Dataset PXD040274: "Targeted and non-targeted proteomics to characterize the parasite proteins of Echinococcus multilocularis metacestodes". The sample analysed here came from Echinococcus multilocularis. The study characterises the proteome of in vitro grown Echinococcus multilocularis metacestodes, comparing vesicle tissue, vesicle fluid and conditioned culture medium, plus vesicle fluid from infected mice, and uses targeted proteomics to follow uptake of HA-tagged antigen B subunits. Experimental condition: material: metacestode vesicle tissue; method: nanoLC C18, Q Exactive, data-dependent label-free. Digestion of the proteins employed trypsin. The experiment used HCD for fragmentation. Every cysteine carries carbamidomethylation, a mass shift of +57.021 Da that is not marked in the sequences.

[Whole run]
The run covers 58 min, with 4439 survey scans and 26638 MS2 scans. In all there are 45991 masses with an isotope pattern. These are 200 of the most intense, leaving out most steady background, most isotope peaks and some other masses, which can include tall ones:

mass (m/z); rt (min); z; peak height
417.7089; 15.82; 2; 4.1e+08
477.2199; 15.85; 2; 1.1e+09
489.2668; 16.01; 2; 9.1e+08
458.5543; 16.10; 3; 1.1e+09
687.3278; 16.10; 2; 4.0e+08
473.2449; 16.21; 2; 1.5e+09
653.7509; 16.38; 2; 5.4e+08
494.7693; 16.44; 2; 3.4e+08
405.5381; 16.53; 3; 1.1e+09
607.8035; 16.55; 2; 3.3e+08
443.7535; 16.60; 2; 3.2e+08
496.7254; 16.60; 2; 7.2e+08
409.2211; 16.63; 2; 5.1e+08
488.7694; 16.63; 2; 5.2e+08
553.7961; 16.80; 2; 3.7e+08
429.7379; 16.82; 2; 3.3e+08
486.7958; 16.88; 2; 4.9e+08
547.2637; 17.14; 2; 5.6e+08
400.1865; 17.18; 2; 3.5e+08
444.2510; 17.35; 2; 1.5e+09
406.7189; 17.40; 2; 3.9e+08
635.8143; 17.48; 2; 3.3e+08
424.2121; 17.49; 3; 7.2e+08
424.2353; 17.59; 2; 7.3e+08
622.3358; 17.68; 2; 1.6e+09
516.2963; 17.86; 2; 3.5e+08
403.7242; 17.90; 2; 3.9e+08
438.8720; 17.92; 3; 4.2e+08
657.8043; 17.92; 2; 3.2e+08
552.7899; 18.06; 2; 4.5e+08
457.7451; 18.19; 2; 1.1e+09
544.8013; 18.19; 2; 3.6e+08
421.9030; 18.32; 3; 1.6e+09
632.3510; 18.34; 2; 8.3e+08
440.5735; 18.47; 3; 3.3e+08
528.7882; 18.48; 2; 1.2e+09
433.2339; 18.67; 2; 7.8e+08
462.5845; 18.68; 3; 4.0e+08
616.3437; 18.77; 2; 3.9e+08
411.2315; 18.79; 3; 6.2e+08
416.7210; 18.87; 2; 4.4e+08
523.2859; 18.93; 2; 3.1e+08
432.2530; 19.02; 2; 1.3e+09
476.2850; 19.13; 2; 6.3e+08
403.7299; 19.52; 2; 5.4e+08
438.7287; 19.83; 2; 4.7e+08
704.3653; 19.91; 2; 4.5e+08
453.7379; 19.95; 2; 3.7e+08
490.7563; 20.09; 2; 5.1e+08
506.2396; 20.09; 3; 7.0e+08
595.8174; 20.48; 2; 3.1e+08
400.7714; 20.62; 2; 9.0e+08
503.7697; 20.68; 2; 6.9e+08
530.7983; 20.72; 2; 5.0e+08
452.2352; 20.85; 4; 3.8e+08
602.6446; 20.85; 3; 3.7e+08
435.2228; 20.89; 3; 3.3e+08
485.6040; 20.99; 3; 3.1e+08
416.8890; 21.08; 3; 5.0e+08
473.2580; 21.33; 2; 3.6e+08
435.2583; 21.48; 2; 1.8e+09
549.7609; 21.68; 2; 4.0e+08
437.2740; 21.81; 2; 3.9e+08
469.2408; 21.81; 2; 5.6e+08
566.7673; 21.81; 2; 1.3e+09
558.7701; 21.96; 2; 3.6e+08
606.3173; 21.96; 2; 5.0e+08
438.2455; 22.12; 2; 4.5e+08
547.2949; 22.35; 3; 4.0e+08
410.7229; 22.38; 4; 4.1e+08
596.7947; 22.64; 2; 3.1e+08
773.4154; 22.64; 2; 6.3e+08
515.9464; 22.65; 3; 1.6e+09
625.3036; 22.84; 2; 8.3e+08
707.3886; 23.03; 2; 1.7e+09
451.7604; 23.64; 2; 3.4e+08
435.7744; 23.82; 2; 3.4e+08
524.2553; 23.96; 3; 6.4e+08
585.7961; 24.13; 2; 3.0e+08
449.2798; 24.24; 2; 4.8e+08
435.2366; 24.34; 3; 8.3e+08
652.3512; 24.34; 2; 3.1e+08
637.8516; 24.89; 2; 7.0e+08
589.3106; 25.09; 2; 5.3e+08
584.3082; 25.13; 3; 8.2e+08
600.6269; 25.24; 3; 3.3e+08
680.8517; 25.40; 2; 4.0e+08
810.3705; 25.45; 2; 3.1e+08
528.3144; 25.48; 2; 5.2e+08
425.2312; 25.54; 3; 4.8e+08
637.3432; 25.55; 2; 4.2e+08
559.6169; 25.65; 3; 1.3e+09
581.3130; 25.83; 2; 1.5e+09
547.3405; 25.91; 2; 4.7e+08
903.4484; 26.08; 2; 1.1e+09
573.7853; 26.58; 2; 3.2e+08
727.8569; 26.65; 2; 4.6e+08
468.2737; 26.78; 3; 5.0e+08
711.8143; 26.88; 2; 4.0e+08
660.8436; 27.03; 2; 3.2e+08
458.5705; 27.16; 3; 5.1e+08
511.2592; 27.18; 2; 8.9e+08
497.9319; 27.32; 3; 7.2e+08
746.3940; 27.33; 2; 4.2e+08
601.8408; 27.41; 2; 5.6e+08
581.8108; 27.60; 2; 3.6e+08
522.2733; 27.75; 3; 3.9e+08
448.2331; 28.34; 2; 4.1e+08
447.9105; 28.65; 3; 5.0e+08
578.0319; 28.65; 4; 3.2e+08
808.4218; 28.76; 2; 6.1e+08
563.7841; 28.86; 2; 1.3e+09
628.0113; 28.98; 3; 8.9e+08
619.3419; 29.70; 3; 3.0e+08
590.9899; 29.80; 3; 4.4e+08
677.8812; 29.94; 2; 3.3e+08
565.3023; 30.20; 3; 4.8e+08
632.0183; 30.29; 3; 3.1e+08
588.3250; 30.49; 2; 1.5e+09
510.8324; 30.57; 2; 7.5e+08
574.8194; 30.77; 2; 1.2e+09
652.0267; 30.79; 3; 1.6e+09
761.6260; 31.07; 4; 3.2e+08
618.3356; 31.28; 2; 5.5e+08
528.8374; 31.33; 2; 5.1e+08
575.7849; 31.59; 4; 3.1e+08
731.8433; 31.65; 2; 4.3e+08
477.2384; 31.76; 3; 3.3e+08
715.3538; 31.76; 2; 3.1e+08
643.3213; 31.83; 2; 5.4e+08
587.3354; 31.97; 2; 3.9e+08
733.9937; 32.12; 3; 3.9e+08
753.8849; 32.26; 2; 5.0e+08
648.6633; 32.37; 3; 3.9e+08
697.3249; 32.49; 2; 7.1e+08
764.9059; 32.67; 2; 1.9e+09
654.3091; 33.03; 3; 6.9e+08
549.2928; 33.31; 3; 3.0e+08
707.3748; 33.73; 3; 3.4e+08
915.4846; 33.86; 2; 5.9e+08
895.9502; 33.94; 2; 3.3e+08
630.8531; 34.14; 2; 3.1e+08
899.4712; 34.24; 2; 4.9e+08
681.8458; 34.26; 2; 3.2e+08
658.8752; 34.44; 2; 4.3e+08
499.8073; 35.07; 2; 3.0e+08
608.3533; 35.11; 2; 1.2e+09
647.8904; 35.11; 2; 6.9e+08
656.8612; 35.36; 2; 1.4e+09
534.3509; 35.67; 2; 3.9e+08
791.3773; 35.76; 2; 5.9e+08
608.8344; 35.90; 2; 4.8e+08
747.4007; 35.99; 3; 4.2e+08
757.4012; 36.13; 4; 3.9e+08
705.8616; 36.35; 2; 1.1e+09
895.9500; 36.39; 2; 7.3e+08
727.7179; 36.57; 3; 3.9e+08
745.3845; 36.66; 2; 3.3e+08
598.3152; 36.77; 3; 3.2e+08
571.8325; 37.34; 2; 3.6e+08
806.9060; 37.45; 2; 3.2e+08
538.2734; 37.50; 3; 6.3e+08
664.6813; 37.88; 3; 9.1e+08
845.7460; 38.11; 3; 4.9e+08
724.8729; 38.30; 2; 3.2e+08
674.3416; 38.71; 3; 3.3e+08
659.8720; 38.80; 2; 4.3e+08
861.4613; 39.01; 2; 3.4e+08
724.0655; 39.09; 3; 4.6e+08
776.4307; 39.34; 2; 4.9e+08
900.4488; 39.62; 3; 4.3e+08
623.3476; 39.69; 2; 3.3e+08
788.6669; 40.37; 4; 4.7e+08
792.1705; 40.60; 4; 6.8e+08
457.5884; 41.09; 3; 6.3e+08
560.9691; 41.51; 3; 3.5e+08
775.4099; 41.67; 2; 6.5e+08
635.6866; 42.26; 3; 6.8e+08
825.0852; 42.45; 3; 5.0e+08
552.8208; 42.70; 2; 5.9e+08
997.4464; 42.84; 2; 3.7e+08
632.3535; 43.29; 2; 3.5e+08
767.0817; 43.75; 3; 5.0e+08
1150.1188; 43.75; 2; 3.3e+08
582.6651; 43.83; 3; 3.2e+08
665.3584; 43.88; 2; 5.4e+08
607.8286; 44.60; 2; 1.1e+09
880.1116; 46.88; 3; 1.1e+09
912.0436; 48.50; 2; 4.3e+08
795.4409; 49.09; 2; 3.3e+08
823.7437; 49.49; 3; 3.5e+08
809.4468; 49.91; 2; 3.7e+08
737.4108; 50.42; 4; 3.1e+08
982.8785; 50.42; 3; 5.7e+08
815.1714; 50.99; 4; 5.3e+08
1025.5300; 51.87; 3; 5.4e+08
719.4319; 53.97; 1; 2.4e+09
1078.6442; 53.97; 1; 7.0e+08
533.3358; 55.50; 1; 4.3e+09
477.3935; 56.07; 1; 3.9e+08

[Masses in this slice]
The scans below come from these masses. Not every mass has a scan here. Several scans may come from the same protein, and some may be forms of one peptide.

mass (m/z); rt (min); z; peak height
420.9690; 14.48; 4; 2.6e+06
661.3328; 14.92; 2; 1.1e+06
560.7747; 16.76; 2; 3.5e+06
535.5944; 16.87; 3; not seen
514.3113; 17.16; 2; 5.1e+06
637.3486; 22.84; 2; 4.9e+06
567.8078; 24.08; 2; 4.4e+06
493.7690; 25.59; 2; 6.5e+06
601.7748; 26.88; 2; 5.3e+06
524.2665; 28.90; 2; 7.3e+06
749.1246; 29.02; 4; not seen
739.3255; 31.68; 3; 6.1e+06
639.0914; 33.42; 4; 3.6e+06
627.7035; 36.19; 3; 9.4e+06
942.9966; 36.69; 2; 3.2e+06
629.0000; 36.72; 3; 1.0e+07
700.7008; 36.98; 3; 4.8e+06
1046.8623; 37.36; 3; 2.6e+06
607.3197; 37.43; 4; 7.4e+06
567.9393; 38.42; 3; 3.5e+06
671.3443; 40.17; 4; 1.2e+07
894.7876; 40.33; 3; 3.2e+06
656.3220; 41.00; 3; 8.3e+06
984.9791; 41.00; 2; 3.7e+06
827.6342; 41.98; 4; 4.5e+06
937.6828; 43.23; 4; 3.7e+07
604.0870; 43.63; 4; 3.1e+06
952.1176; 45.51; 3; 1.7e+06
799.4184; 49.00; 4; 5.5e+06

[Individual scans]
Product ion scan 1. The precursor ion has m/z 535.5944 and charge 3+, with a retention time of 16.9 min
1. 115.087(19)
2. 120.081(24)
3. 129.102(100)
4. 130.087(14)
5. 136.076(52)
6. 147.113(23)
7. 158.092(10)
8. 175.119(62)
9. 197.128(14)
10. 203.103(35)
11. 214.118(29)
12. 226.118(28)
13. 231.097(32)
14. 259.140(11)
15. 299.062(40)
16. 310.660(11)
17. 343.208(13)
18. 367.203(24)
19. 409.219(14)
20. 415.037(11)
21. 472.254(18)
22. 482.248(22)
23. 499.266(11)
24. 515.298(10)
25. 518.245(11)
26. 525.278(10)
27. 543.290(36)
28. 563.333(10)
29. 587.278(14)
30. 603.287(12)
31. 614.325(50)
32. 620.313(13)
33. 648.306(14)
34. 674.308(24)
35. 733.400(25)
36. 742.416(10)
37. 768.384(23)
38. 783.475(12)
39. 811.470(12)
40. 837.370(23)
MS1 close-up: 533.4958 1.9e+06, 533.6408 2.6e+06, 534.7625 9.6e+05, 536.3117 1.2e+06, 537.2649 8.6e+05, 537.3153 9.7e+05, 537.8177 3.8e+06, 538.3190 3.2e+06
Interpreted peaks: 175.119 -> y(1), 343.208 -> y(3), 472.254 -> y(4), 587.278 -> y(5), 674.308 -> y(6), 837.370 -> y(7), 543.290 -> b(5), 158.092 -> y(1)-NH3, 525.278 -> b(5)-H2O, 136.076 -> immonium Y
Candidate: RPSTTPQYSDEAPR
Confidence: near certain
Source protein: Zinc finger C2H2 type (A0A068Y2M5)

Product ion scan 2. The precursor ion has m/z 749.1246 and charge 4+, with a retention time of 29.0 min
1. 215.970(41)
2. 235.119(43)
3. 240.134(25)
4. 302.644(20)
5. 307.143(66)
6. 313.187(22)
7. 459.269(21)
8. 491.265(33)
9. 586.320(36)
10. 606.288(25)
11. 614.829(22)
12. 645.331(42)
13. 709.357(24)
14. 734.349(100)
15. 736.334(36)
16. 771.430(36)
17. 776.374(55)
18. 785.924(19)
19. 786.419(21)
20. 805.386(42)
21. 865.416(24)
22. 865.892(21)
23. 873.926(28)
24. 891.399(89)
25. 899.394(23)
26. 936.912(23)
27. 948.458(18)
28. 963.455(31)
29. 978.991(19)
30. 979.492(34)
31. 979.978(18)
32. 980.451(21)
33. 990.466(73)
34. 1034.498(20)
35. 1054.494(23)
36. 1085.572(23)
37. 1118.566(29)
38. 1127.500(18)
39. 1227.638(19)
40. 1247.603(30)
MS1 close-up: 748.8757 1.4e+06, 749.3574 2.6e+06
Interpreted peaks: 307.143 -> y(2), 491.265 -> y(4), 606.288 -> y(5), 734.349 -> y(7), 805.386 -> y(8), 963.455 -> y(10), 1034.498 -> y(11), 979.492 -> b(9), 709.357 -> b(13)²⁺, 873.926 -> b(16)²⁺, 978.991 -> b(18)²⁺, 948.458 -> y(19)-NH3²⁺, 865.416 -> b(16)-NH3²⁺
Candidate: VKNNESVHAVAMHPTMPLAASAGADALCK via the M+3 peak
Confidence: very likely
Source protein: Striatin (EmuJ_000466700, A0A068XYD7)

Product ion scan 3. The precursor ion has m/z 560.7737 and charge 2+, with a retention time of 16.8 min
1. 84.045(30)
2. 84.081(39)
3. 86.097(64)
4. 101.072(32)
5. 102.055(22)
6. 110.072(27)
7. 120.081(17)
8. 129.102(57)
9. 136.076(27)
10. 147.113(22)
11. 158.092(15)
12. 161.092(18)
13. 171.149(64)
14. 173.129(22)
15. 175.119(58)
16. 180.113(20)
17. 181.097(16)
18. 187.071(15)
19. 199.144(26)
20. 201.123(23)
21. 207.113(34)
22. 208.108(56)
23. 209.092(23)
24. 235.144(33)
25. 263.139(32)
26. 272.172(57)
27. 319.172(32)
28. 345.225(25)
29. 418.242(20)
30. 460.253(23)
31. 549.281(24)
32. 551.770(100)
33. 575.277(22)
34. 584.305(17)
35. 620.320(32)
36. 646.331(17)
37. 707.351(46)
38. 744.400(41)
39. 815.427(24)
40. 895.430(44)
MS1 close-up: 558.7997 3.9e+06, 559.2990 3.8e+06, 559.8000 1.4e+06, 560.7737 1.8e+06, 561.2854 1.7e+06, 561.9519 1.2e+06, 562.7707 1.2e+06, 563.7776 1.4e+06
Interpreted peaks: 175.119 -> y(1), 319.172 -> y(3), 418.242 -> y(4), 549.281 -> y(5), 620.320 -> y(6), 707.351 -> y(7), 895.430 -> y(9), 158.092 -> y(1)-NH3, 208.108 -> b(2)-H2O, 209.092 -> b(2)-NH3, 101.072 -> a(1), 551.770 -> prec-H2O²⁺, 84.045 -> immonium Q-NH3
Candidate: QPSTSAMVGSR
Confidence: near certain
Source protein: Striatin (EmuJ_000466700, A0A068XYD7)

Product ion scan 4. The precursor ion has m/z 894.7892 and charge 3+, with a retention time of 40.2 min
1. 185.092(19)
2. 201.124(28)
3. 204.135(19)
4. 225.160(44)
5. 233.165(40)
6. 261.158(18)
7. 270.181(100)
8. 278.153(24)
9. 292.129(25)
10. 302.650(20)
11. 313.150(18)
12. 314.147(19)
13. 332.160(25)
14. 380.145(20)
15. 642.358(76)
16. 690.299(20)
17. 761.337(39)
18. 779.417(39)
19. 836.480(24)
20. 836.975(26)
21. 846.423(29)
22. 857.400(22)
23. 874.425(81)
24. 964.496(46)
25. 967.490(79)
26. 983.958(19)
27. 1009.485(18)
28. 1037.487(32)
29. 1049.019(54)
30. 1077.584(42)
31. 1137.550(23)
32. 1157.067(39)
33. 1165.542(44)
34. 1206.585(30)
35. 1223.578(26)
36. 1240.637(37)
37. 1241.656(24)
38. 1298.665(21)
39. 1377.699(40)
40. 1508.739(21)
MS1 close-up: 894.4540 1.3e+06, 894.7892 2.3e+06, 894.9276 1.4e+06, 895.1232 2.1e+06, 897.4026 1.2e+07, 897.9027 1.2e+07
Interpreted peaks: 642.358 -> y(5), 779.417 -> y(6), 964.496 -> y(8), 1077.584 -> y(9), 1240.637 -> y(10), 1377.699 -> y(11), 1508.739 -> y(12), 967.490 -> y(16)²⁺, 1049.019 -> y(17)²⁺, 1157.067 -> y(19)²⁺, 1206.585 -> y(20)²⁺, 270.181 -> b(3), 185.092 -> int(PS), 201.124 -> int(VT), 313.150 -> int(PSQ), 380.145 -> int(TDY)
Candidate: VAVVTDYPSQLMHYLGQHPEIQR via the M+1 peak
Confidence: near certain
Source protein: Glycerophosphodiester phosphodiesterase (EmuJ_001094000, A0A068YIS8)

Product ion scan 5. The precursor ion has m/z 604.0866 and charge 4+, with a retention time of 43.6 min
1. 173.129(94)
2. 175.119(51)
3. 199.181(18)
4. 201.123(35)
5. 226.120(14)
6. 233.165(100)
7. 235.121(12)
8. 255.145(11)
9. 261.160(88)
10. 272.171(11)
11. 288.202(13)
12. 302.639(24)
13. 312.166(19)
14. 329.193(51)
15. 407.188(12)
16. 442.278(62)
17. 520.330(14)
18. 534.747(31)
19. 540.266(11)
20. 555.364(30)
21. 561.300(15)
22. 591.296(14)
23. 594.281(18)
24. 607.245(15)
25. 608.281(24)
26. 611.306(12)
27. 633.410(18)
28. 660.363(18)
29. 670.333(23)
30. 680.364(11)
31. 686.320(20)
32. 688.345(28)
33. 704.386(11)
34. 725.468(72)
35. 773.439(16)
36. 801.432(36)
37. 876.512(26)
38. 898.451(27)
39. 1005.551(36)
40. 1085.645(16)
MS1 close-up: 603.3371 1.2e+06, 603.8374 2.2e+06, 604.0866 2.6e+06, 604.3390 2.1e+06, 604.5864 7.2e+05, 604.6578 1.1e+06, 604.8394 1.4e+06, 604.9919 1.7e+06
Interpreted peaks: 175.119 -> y(1), 272.171 -> y(2), 329.193 -> y(3), 442.278 -> y(4), 555.364 -> y(5), 725.468 -> y(7), 1085.645 -> y(10), 680.364 -> y(18)³⁺, 261.160 -> b(2), 255.145 -> y(2)-NH3, 312.166 -> y(3)-NH3, 233.165 -> a(2), 226.120 -> int(PQ), 235.121 -> int(HP), 607.245 -> int(PQEDH)
Candidate: IFIPQEDHPHINFVGLLIGPR via the M+1 peak
Confidence: very likely
Source protein: Branchpoint-bridging protein (A0A068Y7E6)

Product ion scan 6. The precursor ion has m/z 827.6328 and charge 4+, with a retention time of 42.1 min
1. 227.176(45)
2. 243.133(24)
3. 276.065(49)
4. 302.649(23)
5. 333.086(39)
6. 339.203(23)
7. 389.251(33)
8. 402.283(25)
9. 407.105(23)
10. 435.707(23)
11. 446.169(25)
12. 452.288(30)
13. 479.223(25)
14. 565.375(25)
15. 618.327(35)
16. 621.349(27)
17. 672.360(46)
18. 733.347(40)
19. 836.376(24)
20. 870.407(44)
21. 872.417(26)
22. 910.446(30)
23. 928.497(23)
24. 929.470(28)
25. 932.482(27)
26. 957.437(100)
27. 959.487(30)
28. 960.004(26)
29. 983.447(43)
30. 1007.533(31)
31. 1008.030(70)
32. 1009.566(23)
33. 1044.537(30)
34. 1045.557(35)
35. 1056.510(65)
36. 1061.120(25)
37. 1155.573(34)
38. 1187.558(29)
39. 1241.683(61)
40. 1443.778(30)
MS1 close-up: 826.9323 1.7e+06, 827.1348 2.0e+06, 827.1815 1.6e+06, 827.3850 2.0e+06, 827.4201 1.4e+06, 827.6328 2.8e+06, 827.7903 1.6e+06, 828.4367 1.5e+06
Interpreted peaks: 389.251 -> y(3), 618.327 -> y(5), 733.347 -> y(6), 870.407 -> y(7), 435.707 -> y(7)²⁺, 957.437 -> y(8), 479.223 -> y(8)²⁺, 1056.510 -> y(9), 1155.573 -> y(10), 1187.558 -> y(20)²⁺, 910.446 -> y(23)³⁺, 446.169 -> b(4), 333.086 -> int(GCD), 407.105 -> int(CDM)
Candidate: LGCDMLEIDCQ[+0.9840]LTKDEEVVVSHDNDLTR via the M+2 peak
Confidence: toss-up
Other candidates: LGCDMLEIDCQLTKDEEVVVSHDNDLTR via the M+3 peak (long shot)
Source protein: Glycerophosphodiester phosphodiesterase (EmuJ_001094000, A0A068YIS8)

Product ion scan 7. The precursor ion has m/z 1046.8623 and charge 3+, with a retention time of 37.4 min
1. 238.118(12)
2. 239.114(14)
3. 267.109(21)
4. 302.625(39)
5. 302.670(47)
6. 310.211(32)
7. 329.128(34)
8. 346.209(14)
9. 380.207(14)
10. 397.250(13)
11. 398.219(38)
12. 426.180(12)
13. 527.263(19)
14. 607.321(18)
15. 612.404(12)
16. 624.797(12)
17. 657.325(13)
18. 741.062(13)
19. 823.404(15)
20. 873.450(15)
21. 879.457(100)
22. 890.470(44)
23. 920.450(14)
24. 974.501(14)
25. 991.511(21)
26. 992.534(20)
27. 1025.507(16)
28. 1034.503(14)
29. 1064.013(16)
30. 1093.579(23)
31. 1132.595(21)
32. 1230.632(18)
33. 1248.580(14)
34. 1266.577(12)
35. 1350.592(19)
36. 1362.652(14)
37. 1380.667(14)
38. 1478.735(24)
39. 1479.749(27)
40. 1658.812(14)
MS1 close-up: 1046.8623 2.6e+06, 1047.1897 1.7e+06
Interpreted peaks: 879.457 -> y(8), 992.534 -> y(9), 1093.579 -> y(10), 1230.632 -> y(11), 398.219 -> b(3), 527.263 -> b(4), 1350.592 -> b(11), 607.321 -> y(11)-NH3²⁺, 380.207 -> b(3)-H2O, 1064.013 -> b(18)-NH3²⁺, 310.211 -> int(PIV)
Candidate: FIHEFDGTKCDPIVFVHTIPGYQSSIK via the M+3 peak
Confidence: very likely
Source protein: Twinfilin (EmuJ_000985500, A0A068YIM3)

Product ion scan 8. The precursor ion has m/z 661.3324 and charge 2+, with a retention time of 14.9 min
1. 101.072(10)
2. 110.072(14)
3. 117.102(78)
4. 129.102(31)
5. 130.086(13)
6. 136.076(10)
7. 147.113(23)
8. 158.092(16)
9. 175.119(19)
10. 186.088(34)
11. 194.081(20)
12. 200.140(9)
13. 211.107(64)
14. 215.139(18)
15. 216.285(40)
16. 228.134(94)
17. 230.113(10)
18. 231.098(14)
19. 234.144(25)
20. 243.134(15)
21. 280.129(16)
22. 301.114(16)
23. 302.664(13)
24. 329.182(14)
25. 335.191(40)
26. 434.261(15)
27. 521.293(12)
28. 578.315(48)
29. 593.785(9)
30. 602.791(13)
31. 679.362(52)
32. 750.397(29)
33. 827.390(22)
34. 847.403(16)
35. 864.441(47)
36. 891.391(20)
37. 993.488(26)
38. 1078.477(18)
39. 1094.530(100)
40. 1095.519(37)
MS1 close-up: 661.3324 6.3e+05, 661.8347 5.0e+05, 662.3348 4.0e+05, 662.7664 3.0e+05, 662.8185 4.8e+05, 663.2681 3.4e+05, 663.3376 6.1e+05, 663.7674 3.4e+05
Interpreted peaks: 147.113 -> y(1), 234.144 -> y(2), 335.191 -> y(3), 434.261 -> y(4), 521.293 -> y(5), 578.315 -> y(6), 679.362 -> y(7), 750.397 -> y(8), 864.441 -> y(9), 993.488 -> y(10), 1094.530 -> y(11), 228.134 -> b(2), 329.182 -> b(3), 129.102 -> y(1)-H2O, 130.086 -> y(1)-NH3, 602.791 -> y(12)-H2O²⁺, 211.107 -> b(2)-NH3, 200.140 -> a(2), 158.092 -> int(NA-CO), 186.088 -> int(NA), 230.113 -> int(QT), 231.098 -> int(TE), 101.072 -> immonium Q
Candidate: VQTENATGSVTSK
Confidence: near certain
Source protein: Protein pelota homolog (EmuJ_000878900, A0A068YG16)

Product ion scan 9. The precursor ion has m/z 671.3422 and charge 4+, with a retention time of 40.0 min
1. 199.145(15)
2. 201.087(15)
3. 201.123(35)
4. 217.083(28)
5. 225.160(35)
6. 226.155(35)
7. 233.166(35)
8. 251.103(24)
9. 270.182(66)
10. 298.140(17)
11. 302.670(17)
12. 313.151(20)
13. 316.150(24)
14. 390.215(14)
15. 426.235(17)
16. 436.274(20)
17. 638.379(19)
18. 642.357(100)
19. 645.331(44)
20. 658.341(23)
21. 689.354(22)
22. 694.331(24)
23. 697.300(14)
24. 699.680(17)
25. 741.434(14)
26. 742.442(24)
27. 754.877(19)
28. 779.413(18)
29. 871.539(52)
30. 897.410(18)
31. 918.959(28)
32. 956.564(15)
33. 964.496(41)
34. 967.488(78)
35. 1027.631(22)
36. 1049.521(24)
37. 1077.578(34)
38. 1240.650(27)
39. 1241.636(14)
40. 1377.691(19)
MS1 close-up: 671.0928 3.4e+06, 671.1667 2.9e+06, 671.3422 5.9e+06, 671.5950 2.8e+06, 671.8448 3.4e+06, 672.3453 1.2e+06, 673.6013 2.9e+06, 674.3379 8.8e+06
Interpreted peaks: 642.357 -> y(5), 779.413 -> y(6), 390.215 -> y(6)²⁺, 964.496 -> y(8), 1077.578 -> y(9), 1240.650 -> y(10), 1377.691 -> y(11), 689.354 -> y(11)²⁺, 754.877 -> y(12)²⁺, 918.959 -> y(15)²⁺, 967.488 -> y(16)²⁺, 645.331 -> y(16)³⁺, 699.680 -> y(17)³⁺, 270.182 -> b(3), 199.145 -> int(VV), 201.123 -> int(VT), 217.083 -> int(TD), 298.140 -> int(VTD-H2O), 313.151 -> int(PSQ), 316.150 -> int(VTD), 426.235 -> int(PSQL), 694.331 -> int(PSQLMH)
Candidate: VAVVTDYPSQLMHYLGQHPEIQR via the M+1 peak
Confidence: near certain
Source protein: Glycerophosphodiester phosphodiesterase (EmuJ_001094000, A0A068YIS8)

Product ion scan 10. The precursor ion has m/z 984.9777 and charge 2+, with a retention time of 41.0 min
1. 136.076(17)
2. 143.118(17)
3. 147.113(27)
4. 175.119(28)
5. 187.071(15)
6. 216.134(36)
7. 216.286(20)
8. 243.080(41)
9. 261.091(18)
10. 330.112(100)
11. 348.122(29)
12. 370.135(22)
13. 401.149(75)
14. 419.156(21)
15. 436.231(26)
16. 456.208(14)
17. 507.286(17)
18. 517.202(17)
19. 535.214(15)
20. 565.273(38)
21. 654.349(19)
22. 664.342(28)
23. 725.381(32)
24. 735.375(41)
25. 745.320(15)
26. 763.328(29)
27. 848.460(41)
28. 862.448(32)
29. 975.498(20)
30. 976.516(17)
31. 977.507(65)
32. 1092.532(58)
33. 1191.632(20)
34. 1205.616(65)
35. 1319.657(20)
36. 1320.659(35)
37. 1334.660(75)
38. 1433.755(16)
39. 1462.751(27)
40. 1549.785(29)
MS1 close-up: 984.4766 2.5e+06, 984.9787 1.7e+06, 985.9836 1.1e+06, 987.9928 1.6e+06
Interpreted peaks: 147.113 -> y(1), 507.286 -> y(5), 654.349 -> y(6), 725.381 -> y(7), 862.448 -> y(8), 1319.657 -> y(12), 535.214 -> b(6), 370.135 -> b(5)-H2O, 517.202 -> b(6)-H2O, 1320.659 -> y(12) isotope
Candidate: GGSGEFIENTLHAFSSSVK via the M+2 peak
Confidence: likely
Other candidates: GGSGEFIEN[+0.9840]TLHAFSSSVK via the M+1 peak (long shot)
Source protein: Glycerophosphodiester phosphodiesterase (EmuJ_001094000, A0A068YIS8)

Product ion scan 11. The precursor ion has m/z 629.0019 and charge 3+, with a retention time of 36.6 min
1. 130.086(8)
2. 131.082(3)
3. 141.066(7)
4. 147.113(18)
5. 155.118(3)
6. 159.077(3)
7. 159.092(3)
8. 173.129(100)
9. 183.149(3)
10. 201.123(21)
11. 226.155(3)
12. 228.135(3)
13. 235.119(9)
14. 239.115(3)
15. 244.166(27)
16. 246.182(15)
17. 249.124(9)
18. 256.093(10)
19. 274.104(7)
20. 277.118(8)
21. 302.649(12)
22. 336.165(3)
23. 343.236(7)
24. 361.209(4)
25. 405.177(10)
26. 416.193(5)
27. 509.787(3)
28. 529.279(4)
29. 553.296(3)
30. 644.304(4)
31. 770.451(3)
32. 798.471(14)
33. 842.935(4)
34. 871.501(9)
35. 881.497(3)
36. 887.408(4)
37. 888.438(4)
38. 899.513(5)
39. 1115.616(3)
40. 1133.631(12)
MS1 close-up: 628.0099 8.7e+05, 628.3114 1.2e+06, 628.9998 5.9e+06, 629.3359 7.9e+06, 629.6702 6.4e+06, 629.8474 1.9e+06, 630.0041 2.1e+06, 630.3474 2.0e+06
Interpreted peaks: 147.113 -> y(1), 246.182 -> y(2), 361.209 -> y(3), 798.471 -> y(7), 899.513 -> y(8), 1133.631 -> y(10), 842.935 -> y(14)²⁺, 201.123 -> b(2), 130.086 -> y(1)-NH3, 509.787 -> y(9)-H2O²⁺, 1115.616 -> y(10)-H2O, 173.129 -> a(2), 228.135 -> int(IN), 235.119 -> int(PH), 239.115 -> int(HT), 249.124 -> int(FE-CO), 277.118 -> int(FE), 336.165 -> int(PHT), 405.177 -> int(FEQ), 553.296 -> int(PINID)
Candidate: TVFEQFPHTPINIDVK
Confidence: very likely
Source protein: Glycerophosphodiester phosphodiesterase (EmuJ_001094000, A0A068YIS8)
Another precursor seems to contribute: GTDITQWIVPK/2 at m/z 629.34, with 159.077 -> b(2), 244.166 -> y(2), 274.104 -> b(3), 343.236 -> y(3), 770.451 -> y(6), 871.501 -> y(7)

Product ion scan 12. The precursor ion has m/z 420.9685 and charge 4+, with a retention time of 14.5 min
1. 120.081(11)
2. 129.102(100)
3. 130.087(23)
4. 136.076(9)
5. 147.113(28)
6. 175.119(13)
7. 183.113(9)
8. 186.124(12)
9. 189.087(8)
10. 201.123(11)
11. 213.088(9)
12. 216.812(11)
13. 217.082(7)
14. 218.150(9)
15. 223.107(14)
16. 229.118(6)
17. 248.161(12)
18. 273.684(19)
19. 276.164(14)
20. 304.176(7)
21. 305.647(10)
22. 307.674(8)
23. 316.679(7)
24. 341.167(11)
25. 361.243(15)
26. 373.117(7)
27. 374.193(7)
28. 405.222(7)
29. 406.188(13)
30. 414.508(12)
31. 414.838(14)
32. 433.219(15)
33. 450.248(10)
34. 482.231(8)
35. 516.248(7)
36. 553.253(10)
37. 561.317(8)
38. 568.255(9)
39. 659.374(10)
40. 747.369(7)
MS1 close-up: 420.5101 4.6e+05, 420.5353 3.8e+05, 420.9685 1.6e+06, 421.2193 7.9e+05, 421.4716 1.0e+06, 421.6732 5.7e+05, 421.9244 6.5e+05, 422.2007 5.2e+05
Interpreted peaks: none
Candidate: not identified

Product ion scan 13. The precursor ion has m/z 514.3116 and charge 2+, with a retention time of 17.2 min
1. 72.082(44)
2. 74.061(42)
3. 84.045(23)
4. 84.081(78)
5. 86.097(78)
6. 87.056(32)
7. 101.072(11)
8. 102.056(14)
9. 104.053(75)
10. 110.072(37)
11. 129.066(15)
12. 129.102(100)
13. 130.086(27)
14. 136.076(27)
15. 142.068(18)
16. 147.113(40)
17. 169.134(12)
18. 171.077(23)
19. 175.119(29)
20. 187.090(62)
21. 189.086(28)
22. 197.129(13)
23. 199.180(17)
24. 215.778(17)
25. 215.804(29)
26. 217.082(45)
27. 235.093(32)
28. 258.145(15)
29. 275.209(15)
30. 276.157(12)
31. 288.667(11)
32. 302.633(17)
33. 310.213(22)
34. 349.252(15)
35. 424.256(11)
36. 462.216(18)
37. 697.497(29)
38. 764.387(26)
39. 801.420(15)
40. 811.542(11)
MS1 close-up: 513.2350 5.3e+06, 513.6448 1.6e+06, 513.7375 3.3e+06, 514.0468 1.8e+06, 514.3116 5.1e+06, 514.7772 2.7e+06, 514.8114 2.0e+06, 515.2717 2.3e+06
Interpreted peaks: 147.113 -> y(1), 275.209 -> y(2), 697.497 -> y(6), 349.252 -> y(6)²⁺, 811.542 -> y(7), 217.082 -> b(2), 129.102 -> y(1)-H2O, 130.086 -> y(1)-NH3, 74.061 -> a(1), 189.086 -> a(2), 310.213 -> int(PVL), 424.256 -> int(NPVL), 72.082 -> immonium V, 84.081 -> immonium K-NH3, 86.097 -> immonium L/I, 87.056 -> immonium N
Candidate: TDNPVLIKK
Confidence: near certain
Source protein: Glycerophosphodiester phosphodiesterase (EmuJ_001094000, A0A068YIS8)

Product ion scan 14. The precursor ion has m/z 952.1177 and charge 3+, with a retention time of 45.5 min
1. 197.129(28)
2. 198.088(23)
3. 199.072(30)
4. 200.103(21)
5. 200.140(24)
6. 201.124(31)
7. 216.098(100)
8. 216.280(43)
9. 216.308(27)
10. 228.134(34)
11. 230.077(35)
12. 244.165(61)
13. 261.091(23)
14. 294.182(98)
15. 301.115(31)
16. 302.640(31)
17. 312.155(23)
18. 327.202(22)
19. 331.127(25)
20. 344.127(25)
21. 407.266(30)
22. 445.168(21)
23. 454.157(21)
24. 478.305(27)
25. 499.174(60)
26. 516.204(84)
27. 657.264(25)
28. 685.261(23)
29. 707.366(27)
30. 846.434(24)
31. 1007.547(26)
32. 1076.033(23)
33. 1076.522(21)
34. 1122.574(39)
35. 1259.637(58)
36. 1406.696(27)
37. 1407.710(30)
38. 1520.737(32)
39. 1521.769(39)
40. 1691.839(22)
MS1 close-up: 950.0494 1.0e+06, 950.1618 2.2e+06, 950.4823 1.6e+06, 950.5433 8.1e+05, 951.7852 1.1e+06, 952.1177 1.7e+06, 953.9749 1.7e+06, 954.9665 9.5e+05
Interpreted peaks: 294.182 -> y(2), 407.266 -> y(3), 478.305 -> y(4), 1007.547 -> y(10), 1122.574 -> y(11), 1259.637 -> y(12), 1406.696 -> y(13), 1520.737 -> y(14), 1076.033 -> y(20)²⁺, 216.098 -> b(2), 331.127 -> b(3), 445.168 -> b(4), 516.204 -> b(5), 198.088 -> b(2)-H2O, 199.072 -> b(2)-NH3, 499.174 -> b(5)-NH3, 685.261 -> b(6)-NH3, 201.124 -> int(TV), 230.077 -> int(DN), 261.091 -> int(ME), 301.115 -> int(DNA), 1407.710 -> y(13) isotope
Candidate: NTDNAWMETVAVNFHDNSGTGLALFK via the M+2 peak
Confidence: very likely
Source protein: Expressed protein (EmuJ_000304300, A0A068XTH4)

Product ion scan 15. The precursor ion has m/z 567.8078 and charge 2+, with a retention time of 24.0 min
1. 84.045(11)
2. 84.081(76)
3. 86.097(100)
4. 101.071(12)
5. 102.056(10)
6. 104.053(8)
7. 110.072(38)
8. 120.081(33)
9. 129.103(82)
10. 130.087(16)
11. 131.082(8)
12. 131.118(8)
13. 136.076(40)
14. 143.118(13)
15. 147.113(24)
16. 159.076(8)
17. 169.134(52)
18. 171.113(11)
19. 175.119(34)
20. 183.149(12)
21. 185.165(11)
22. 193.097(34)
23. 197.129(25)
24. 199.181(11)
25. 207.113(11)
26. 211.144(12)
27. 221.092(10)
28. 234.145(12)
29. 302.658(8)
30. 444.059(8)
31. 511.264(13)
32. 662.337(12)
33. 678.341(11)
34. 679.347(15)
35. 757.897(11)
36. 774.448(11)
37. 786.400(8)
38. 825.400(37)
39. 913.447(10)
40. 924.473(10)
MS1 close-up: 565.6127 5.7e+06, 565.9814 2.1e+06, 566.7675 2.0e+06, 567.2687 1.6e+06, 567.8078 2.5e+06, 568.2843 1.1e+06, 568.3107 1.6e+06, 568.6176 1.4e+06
Interpreted peaks: 147.113 -> y(1), 234.145 -> y(2), 662.337 -> y(6), 825.400 -> y(7), 924.473 -> y(8), 511.264 -> y(9)²⁺, 211.144 -> b(2), 129.103 -> y(1)-H2O, 130.087 -> y(1)-NH3, 183.149 -> a(2), 84.045 -> immonium E-H2O, 84.081 -> immonium K-NH3, 86.097 -> immonium L/I, 102.056 -> immonium E, 136.076 -> immonium Y
Candidate: IPVYAEEVSK
Confidence: near certain
Source protein: Zinc finger C2H2 type (A0A068Y2M5)

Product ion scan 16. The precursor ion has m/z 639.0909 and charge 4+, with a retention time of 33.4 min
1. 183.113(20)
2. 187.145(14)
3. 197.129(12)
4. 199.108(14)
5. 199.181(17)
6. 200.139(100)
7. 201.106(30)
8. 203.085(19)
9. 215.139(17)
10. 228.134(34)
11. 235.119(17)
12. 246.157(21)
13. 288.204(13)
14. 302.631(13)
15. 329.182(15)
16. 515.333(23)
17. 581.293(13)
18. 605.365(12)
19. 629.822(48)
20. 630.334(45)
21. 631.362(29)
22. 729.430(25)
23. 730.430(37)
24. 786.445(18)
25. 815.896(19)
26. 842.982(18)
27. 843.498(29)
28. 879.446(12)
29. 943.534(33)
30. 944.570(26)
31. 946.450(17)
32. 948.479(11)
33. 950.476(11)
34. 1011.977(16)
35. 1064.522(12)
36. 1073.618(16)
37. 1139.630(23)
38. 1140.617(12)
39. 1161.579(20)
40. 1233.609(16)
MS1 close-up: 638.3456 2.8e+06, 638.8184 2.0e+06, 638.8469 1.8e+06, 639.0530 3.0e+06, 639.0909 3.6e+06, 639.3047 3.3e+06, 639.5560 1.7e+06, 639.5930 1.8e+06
Interpreted peaks: 879.446 -> y(7), 950.476 -> y(8), 1064.522 -> y(9), 1161.579 -> y(10), 581.293 -> y(10)²⁺, 629.822 -> y(11)²⁺
Candidate: KDLKPEEIGALTPPNAGSYHLFR
Confidence: toss-up
Source protein: Twinfilin (EmuJ_000985500, A0A068YIM3), if the peptide is right

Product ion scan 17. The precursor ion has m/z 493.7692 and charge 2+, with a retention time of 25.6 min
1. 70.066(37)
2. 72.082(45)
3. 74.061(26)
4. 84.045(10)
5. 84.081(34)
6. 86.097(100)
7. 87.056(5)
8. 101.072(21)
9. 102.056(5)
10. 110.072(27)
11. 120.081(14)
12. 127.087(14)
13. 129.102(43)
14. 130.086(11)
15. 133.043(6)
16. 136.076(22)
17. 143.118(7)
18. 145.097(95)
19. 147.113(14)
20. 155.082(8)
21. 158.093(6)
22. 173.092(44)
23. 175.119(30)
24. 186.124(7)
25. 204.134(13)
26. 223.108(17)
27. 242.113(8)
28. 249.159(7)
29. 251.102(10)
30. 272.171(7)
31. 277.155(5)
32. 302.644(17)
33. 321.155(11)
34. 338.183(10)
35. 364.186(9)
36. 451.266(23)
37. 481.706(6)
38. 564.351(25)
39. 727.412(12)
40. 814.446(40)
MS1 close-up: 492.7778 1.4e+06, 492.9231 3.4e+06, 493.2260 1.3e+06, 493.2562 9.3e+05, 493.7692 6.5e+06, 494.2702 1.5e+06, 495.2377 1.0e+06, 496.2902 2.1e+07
Interpreted peaks: 175.119 -> y(1), 338.183 -> y(2), 451.266 -> y(3), 564.351 -> y(4), 727.412 -> y(5), 814.446 -> y(6), 173.092 -> b(2), 158.093 -> y(1)-NH3, 321.155 -> y(2)-NH3, 155.082 -> b(2)-H2O, 242.113 -> b(3)-H2O, 74.061 -> a(1), 145.097 -> a(2), 223.108 -> int(SY-CO), 249.159 -> int(YI-CO), 251.102 -> int(SY), 277.155 -> int(YI), 364.186 -> int(SYI), 86.097 -> immonium L/I, 136.076 -> immonium Y
Candidate: TASYILYR
Confidence: near certain
Source protein: Twinfilin (EmuJ_000985500, A0A068YIM3)

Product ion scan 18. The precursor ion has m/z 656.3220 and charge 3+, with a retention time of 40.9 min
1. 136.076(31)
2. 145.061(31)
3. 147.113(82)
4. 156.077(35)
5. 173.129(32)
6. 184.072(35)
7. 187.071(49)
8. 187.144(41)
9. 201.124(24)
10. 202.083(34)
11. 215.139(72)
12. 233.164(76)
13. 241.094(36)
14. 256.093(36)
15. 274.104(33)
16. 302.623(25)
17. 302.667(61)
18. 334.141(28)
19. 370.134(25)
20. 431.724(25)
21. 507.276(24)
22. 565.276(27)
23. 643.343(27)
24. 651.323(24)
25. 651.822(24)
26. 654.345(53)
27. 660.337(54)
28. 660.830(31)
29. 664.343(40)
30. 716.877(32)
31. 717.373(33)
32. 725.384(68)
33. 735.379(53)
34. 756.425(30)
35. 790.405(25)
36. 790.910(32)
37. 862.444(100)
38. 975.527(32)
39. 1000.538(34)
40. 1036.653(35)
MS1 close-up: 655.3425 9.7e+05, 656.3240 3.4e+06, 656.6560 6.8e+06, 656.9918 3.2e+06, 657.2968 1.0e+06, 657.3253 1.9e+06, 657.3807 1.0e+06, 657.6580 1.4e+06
Interpreted peaks: 147.113 -> y(1), 507.276 -> y(5), 654.345 -> y(6), 725.384 -> y(7), 862.444 -> y(8), 431.724 -> y(8)²⁺, 975.527 -> y(9), 660.337 -> y(12)²⁺, 716.877 -> y(13)²⁺, 790.405 -> y(14)²⁺, 202.083 -> b(3), 651.323 -> y(12)-H2O²⁺, 651.822 -> y(12)-NH3²⁺, 184.072 -> b(3)-H2O, 241.094 -> b(4)-H2O, 370.134 -> b(5)-H2O, 145.061 -> int(GS), 187.071 -> int(GE), 187.144 -> int(TL-CO), 215.139 -> int(TL), 256.093 -> int(SGE-H2O), 274.104 -> int(SGE), 334.141 -> int(GEF), 717.373 -> y(13)²⁺ isotope, 790.910 -> y(14)²⁺ isotope
Candidate: GGSGEFIENTLHAFSSSVK
Confidence: near certain
Source protein: Glycerophosphodiester phosphodiesterase (EmuJ_001094000, A0A068YIS8)

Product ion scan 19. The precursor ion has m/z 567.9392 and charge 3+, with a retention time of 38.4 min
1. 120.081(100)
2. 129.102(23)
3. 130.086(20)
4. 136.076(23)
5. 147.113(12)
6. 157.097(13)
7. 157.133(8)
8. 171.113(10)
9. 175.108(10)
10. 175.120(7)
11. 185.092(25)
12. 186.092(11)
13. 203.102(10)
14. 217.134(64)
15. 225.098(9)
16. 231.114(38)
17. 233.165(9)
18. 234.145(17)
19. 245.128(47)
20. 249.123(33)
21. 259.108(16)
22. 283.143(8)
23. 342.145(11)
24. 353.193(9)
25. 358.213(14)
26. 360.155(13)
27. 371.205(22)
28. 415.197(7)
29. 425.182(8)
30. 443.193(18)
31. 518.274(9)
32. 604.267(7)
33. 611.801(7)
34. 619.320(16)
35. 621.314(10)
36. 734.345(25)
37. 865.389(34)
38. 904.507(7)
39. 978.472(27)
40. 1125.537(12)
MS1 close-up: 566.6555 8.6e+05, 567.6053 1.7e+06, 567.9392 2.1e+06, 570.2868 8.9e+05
Interpreted peaks: 147.113 -> y(1), 234.145 -> y(2), 371.205 -> y(3), 518.274 -> y(4), 619.320 -> y(5), 734.345 -> y(6), 865.389 -> y(7), 978.472 -> y(8), 1125.537 -> y(9), 611.801 -> y(10)²⁺, 129.102 -> y(1)-H2O, 130.086 -> y(1)-NH3, 353.193 -> y(3)-H2O, 259.108 -> b(2)-H2O, 360.155 -> b(3)-H2O, 249.123 -> a(2), 175.108 -> int(TT-CO), 185.092 -> int(TT-H2O), 203.102 -> int(TT), 217.134 -> int(PF-CO), 225.098 -> int(HS), 245.128 -> int(PF), 358.213 -> int(PFL), 120.081 -> immonium F
Candidate: EFTTPFLMDTFHSK via the M+1 peak
Confidence: near certain
Source protein: Twinfilin (EmuJ_000985500, A0A068YIM3)

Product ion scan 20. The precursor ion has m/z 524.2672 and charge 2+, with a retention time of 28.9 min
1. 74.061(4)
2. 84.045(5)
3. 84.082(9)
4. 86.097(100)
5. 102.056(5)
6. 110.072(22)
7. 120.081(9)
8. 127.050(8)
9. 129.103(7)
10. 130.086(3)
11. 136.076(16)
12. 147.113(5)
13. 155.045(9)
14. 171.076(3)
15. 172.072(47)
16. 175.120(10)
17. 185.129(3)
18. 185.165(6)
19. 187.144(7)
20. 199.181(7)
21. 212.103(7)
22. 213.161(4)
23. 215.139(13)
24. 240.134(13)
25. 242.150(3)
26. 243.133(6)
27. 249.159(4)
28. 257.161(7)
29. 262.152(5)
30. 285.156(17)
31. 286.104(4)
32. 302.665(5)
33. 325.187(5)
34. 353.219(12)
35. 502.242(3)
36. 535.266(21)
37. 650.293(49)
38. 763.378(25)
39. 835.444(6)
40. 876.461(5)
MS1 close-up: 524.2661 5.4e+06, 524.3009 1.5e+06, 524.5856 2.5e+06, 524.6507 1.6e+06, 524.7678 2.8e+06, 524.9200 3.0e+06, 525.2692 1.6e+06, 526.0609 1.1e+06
Interpreted peaks: 175.120 -> y(1), 262.152 -> y(2), 535.266 -> y(4), 650.293 -> y(5), 763.378 -> y(6), 876.461 -> y(7), 172.072 -> b(2), 285.156 -> b(3), 155.045 -> b(2)-NH3, 257.161 -> a(3), 86.097 -> immonium L/I
Candidate: GNLIDCLSR
Confidence: near certain
Source protein: Twinfilin (EmuJ_000985500, A0A068YIM3)

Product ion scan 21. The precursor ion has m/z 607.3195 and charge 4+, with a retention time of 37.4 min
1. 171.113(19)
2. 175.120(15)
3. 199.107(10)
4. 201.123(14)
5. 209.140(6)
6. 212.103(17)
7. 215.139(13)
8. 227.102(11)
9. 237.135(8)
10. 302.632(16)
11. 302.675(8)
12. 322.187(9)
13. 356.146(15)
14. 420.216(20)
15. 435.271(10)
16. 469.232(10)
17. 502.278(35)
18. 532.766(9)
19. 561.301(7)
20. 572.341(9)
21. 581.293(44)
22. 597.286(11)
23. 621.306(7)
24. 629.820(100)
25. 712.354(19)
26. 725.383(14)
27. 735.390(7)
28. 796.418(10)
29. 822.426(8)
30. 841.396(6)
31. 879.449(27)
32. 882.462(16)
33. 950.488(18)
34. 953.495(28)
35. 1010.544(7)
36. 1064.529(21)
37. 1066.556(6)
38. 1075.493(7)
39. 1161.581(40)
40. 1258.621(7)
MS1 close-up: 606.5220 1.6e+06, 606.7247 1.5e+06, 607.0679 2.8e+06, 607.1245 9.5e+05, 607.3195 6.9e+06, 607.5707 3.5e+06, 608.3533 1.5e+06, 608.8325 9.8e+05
Interpreted peaks: 175.120 -> y(1), 322.187 -> y(2), 435.271 -> y(3), 572.341 -> y(4), 735.390 -> y(5), 822.426 -> y(6), 879.449 -> y(7), 950.488 -> y(8), 1064.529 -> y(9), 532.766 -> y(9)²⁺, 1161.581 -> y(10), 581.293 -> y(10)²⁺, 1258.621 -> y(11), 629.820 -> y(11)²⁺, 420.216 -> y(11)³⁺, 712.354 -> b(6), 882.462 -> b(8), 953.495 -> b(9), 621.306 -> y(11)-NH3²⁺, 201.123 -> a(2), 171.113 -> int(IG), 199.107 -> int(TP), 212.103 -> int(PN), 215.139 -> int(LT), 227.102 -> int(PE), 356.146 -> int(PEE), 469.232 -> int(PEEI), 597.286 -> int(PEEIGA)
Candidate: DLKPEEIGALTPPNAGSYHLFR via the M+1 peak
Confidence: near certain
Source protein: Twinfilin (EmuJ_000985500, A0A068YIM3)

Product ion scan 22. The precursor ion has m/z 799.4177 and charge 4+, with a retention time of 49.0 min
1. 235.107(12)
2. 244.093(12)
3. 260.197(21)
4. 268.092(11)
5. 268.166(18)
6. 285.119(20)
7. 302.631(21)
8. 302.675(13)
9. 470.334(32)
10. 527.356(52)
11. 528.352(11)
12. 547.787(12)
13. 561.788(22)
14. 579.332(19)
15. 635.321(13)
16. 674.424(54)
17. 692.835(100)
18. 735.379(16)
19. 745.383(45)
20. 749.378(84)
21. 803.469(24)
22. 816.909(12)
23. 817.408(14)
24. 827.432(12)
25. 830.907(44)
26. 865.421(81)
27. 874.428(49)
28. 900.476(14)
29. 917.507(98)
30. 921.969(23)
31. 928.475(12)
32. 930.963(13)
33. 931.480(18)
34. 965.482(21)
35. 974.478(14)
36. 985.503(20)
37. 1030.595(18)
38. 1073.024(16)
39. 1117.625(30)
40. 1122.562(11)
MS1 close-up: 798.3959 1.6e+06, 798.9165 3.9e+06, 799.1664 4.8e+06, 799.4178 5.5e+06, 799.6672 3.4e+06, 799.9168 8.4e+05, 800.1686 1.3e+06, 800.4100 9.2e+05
Interpreted peaks: 260.197 -> y(2), 470.334 -> y(4), 527.356 -> y(5), 674.424 -> y(6), 803.469 -> y(7), 917.507 -> y(8), 1030.595 -> y(9), 1117.625 -> y(10), 579.332 -> b(5), 827.432 -> b(7), 928.475 -> b(8), 985.503 -> b(9), 1122.562 -> b(10), 561.788 -> b(10)²⁺, 635.321 -> b(11)²⁺, 692.835 -> b(12)²⁺, 749.378 -> b(13)²⁺, 830.907 -> b(14)²⁺, 874.428 -> b(15)²⁺, 930.963 -> b(16)²⁺, 974.478 -> b(17)²⁺, 900.476 -> y(8)-NH3, 865.421 -> b(15)-H2O²⁺, 921.969 -> b(16)-H2O²⁺, 965.482 -> b(17)-H2O²⁺, 1073.024 -> b(19)-H2O²⁺, 244.093 -> int(NE), 268.166 -> int(GPL)
Candidate: LPRPDTFTGHFDLYSLSQSINEFGPLLK via the M+2 peak
Confidence: near certain
Source protein: Striatin (EmuJ_000466700, A0A068XYD7)

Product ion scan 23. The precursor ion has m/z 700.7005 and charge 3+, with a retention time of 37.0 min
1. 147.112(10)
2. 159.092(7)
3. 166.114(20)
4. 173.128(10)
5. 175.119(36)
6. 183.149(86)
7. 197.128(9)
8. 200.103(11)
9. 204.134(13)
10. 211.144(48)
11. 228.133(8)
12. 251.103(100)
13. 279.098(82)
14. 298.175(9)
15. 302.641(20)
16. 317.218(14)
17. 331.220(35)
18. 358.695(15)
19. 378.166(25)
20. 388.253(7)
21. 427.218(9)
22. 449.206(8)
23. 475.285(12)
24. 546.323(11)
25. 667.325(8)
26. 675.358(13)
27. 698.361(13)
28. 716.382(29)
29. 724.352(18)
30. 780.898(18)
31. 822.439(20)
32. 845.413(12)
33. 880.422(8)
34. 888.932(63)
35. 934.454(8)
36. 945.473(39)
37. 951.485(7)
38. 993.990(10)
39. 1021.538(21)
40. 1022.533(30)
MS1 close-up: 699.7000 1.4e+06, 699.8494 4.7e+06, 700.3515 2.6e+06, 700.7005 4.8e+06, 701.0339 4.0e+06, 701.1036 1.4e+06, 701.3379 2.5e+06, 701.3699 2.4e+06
Interpreted peaks: 175.119 -> y(1), 331.220 -> y(2), 166.114 -> y(2)²⁺, 716.382 -> y(6), 358.695 -> y(6)²⁺, 667.325 -> y(11)²⁺, 724.352 -> y(12)²⁺, 780.898 -> y(13)²⁺, 845.413 -> y(14)²⁺, 888.932 -> y(15)²⁺, 945.473 -> y(16)²⁺, 993.990 -> y(17)²⁺, 211.144 -> b(2), 698.361 -> y(6)-H2O, 880.422 -> y(15)-NH3²⁺, 183.149 -> a(2), 228.133 -> int(IN), 298.175 -> int(PLS), 427.218 -> int(PLSE)
Candidate: LPLSEINFNQLDGNVDRR
Confidence: near certain
Source protein: Expressed protein (EmuJ_000304300, A0A068XTH4)
Another precursor seems to contribute: DYVAQFEASALGK/2 at m/z 699.85, with 147.112 -> y(1), 204.134 -> y(2), 279.098 -> b(2), 317.218 -> y(3), 378.166 -> b(3), 388.253 -> y(4), 449.206 -> b(4), 475.285 -> y(5), 546.323 -> y(6), 822.439 -> y(8), 1021.538 -> y(10)

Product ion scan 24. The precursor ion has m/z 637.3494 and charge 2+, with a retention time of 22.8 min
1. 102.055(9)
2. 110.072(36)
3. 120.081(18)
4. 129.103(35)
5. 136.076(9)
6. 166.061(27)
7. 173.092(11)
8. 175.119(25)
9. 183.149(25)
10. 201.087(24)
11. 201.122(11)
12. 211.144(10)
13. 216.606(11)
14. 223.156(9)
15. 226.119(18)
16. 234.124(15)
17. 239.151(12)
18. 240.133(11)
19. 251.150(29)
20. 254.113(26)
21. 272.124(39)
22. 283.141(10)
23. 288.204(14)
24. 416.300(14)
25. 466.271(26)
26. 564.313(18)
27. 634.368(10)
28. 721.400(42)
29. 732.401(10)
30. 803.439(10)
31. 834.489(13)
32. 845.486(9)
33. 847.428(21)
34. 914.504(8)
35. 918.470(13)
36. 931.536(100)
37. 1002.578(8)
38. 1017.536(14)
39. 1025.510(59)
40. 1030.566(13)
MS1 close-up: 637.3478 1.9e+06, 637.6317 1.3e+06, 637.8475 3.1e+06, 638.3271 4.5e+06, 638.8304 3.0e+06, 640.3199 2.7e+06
Interpreted peaks: 634.368 -> y(5), 721.400 -> y(6), 834.489 -> y(7), 931.536 -> y(8), 466.271 -> y(8)²⁺, 1002.578 -> y(9), 201.087 -> b(2), 272.124 -> b(3), 129.103 -> y(1)-H2O, 914.504 -> y(8)-NH3, 564.313 -> y(11)-NH3²⁺, 254.113 -> b(3)-H2O, 102.055 -> a(1), 173.092 -> a(2), 183.149 -> int(PL-CO), 201.122 -> int(LS), 211.144 -> int(PL), 240.133 -> int(AAP), 120.081 -> immonium F
Candidate: EAAAPLSFSRPK
Confidence: near certain
Source protein: Twinfilin (EmuJ_000985500, A0A068YIM3)
Another precursor seems to contribute: FPGQLNSDLRK/2 at m/z 637.85, with 416.300 -> y(3), 732.401 -> y(6), 845.486 -> y(7), 1030.566 -> y(9)

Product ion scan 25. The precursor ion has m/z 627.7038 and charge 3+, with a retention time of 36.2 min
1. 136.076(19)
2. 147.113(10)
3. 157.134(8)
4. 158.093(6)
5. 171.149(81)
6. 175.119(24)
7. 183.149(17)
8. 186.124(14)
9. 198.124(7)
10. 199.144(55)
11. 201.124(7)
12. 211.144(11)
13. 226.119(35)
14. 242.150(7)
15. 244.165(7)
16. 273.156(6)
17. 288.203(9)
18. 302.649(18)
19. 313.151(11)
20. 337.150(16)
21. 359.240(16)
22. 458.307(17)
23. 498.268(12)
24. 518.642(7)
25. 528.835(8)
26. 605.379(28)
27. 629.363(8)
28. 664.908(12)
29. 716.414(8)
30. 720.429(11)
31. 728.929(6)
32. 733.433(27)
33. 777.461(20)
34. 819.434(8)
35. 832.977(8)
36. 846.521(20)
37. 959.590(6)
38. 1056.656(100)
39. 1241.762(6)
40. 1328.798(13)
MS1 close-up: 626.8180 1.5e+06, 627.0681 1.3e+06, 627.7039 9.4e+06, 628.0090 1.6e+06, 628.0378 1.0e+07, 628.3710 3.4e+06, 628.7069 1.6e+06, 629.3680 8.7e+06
Interpreted peaks: 175.119 -> y(1), 288.203 -> y(2), 359.240 -> y(3), 458.307 -> y(4), 605.379 -> y(5), 733.433 -> y(6), 846.521 -> y(7), 959.590 -> y(8), 1056.656 -> y(9), 528.835 -> y(9)²⁺, 1241.762 -> y(11), 1328.798 -> y(12), 664.908 -> y(12)²⁺, 728.929 -> y(13)²⁺, 777.461 -> y(14)²⁺, 518.642 -> y(14)³⁺, 199.144 -> b(2), 158.093 -> y(1)-NH3, 716.414 -> y(6)-NH3, 720.429 -> y(13)-NH3²⁺, 832.977 -> y(15)-H2O²⁺, 171.149 -> a(2), 183.149 -> int(PI-CO), 186.124 -> int(GK), 198.124 -> int(PQ-CO), 211.144 -> int(PI), 226.119 -> int(PQ), 242.150 -> int(LQ), 273.156 -> int(SGK), 313.151 -> int(PQS), 498.268 -> int(PQSGK)
Candidate: VVEPQSGKPILQFVAIR
Confidence: near certain
Source protein: Expressed protein (EmuJ_000304300, A0A068XTH4)

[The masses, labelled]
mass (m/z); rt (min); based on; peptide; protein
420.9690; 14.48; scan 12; no label; -
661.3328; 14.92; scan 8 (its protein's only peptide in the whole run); VQTENATGSVTSK; Protein pelota homolog (A0A068YG16) (rests on one peptide)
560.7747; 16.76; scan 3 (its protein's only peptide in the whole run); QPSTSAMVGSR; Striatin (A0A068XYD7) (rests on one peptide)
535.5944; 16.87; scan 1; RPSTTPQYSDEAPR; Zinc finger C2H2 type (A0A068Y2M5)
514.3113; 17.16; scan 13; TDNPVLIKK; Glycerophosphodiester phosphodiesterase (A0A068YIS8)
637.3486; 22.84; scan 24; EAAAPLSFSRPK; Twinfilin (A0A068YIM3)
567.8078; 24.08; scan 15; IPVYAEEVSK; Zinc finger C2H2 type (A0A068Y2M5)
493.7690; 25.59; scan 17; TASYILYR; Twinfilin (A0A068YIM3)
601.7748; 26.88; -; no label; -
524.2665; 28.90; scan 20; GNLIDCLSR; Twinfilin (A0A068YIM3)
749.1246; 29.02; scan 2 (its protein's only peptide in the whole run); VKNNESVHAVAMHPTMPLAASAGADALCK via the M+3 peak; Striatin (A0A068XYD7) (rests on one peptide)
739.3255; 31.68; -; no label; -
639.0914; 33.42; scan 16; KDLKPEEIGALTPPNAGSYHLFR (uncertain); Twinfilin (A0A068YIM3), if the peptide is right
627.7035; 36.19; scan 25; VVEPQSGKPILQFVAIR; Expressed protein (A0A068XTH4)
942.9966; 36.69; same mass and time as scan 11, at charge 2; TVFEQFPHTPINIDVK; Glycerophosphodiester phosphodiesterase (A0A068YIS8)
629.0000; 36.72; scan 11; TVFEQFPHTPINIDVK; Glycerophosphodiester phosphodiesterase (A0A068YIS8)
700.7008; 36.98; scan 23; LPLSEINFNQLDGNVDRR; Expressed protein (A0A068XTH4)
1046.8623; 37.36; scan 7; FIHEFDGTKCDPIVFVHTIPGYQSSIK via the M+3 peak; Twinfilin (A0A068YIM3)
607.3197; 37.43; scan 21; DLKPEEIGALTPPNAGSYHLFR via the M+1 peak; Twinfilin (A0A068YIM3)
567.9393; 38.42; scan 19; EFTTPFLMDTFHSK via the M+1 peak; Twinfilin (A0A068YIM3)
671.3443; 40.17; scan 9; VAVVTDYPSQLMHYLGQHPEIQR via the M+1 peak; Glycerophosphodiester phosphodiesterase (A0A068YIS8)
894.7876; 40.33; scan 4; VAVVTDYPSQLMHYLGQHPEIQR via the M+1 peak; Glycerophosphodiester phosphodiesterase (A0A068YIS8)
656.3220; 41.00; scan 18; GGSGEFIENTLHAFSSSVK; Glycerophosphodiester phosphodiesterase (A0A068YIS8)
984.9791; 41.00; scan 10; GGSGEFIENTLHAFSSSVK via the M+2 peak (uncertain); Glycerophosphodiester phosphodiesterase (A0A068YIS8)
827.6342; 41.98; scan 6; LGCDMLEIDCQ[+0.9840]LTKDEEVVVSHDNDLTR via the M+2 peak (uncertain); Glycerophosphodiester phosphodiesterase (A0A068YIS8)
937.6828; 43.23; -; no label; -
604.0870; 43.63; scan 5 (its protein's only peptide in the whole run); IFIPQEDHPHINFVGLLIGPR via the M+1 peak; Branchpoint-bridging protein (A0A068Y7E6) (rests on one peptide)
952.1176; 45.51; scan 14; NTDNAWMETVAVNFHDNSGTGLALFK via the M+2 peak; Expressed protein (A0A068XTH4)
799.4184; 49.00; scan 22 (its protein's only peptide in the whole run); LPRPDTFTGHFDLYSLSQSINEFGPLLK via the M+2 peak; Striatin (A0A068XYD7) (rests on one peptide)

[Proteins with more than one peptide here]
- Scans 1 and 15: 2 peptides of Zinc finger C2H2 type (A0A068Y2M5). These scans cover residues 132-141 and 393-406 of its 463 residues.
- Scans 2, 3 and 22: 3 peptides of Striatin (EmuJ_000466700, A0A068XYD7). These scans cover residues 395-405, 520-547 and 804-832 of its 837 residues.
- Scans 4, 6, 9, 10, 11, 13 and 18: 5 peptides of Glycerophosphodiester phosphodiesterase (EmuJ_001094000, A0A068YIS8). These scans cover residues 44-90, 147-171 and 322-344 of its 356 residues.
- Scans 7, 17, 19, 20, 21 and 24: 6 peptides of Twinfilin (EmuJ_000985500, A0A068YIM3). These scans cover residues 65-72, 219-267, 277-285 and 302-327 of its 414 residues. Scan 16 may belong here too.
- Scans 14, 23 and 25: 3 peptides of Expressed protein (EmuJ_000304300, A0A068XTH4). These scans cover residues 62-79, 133-149 and 216-241 of its 288 residues.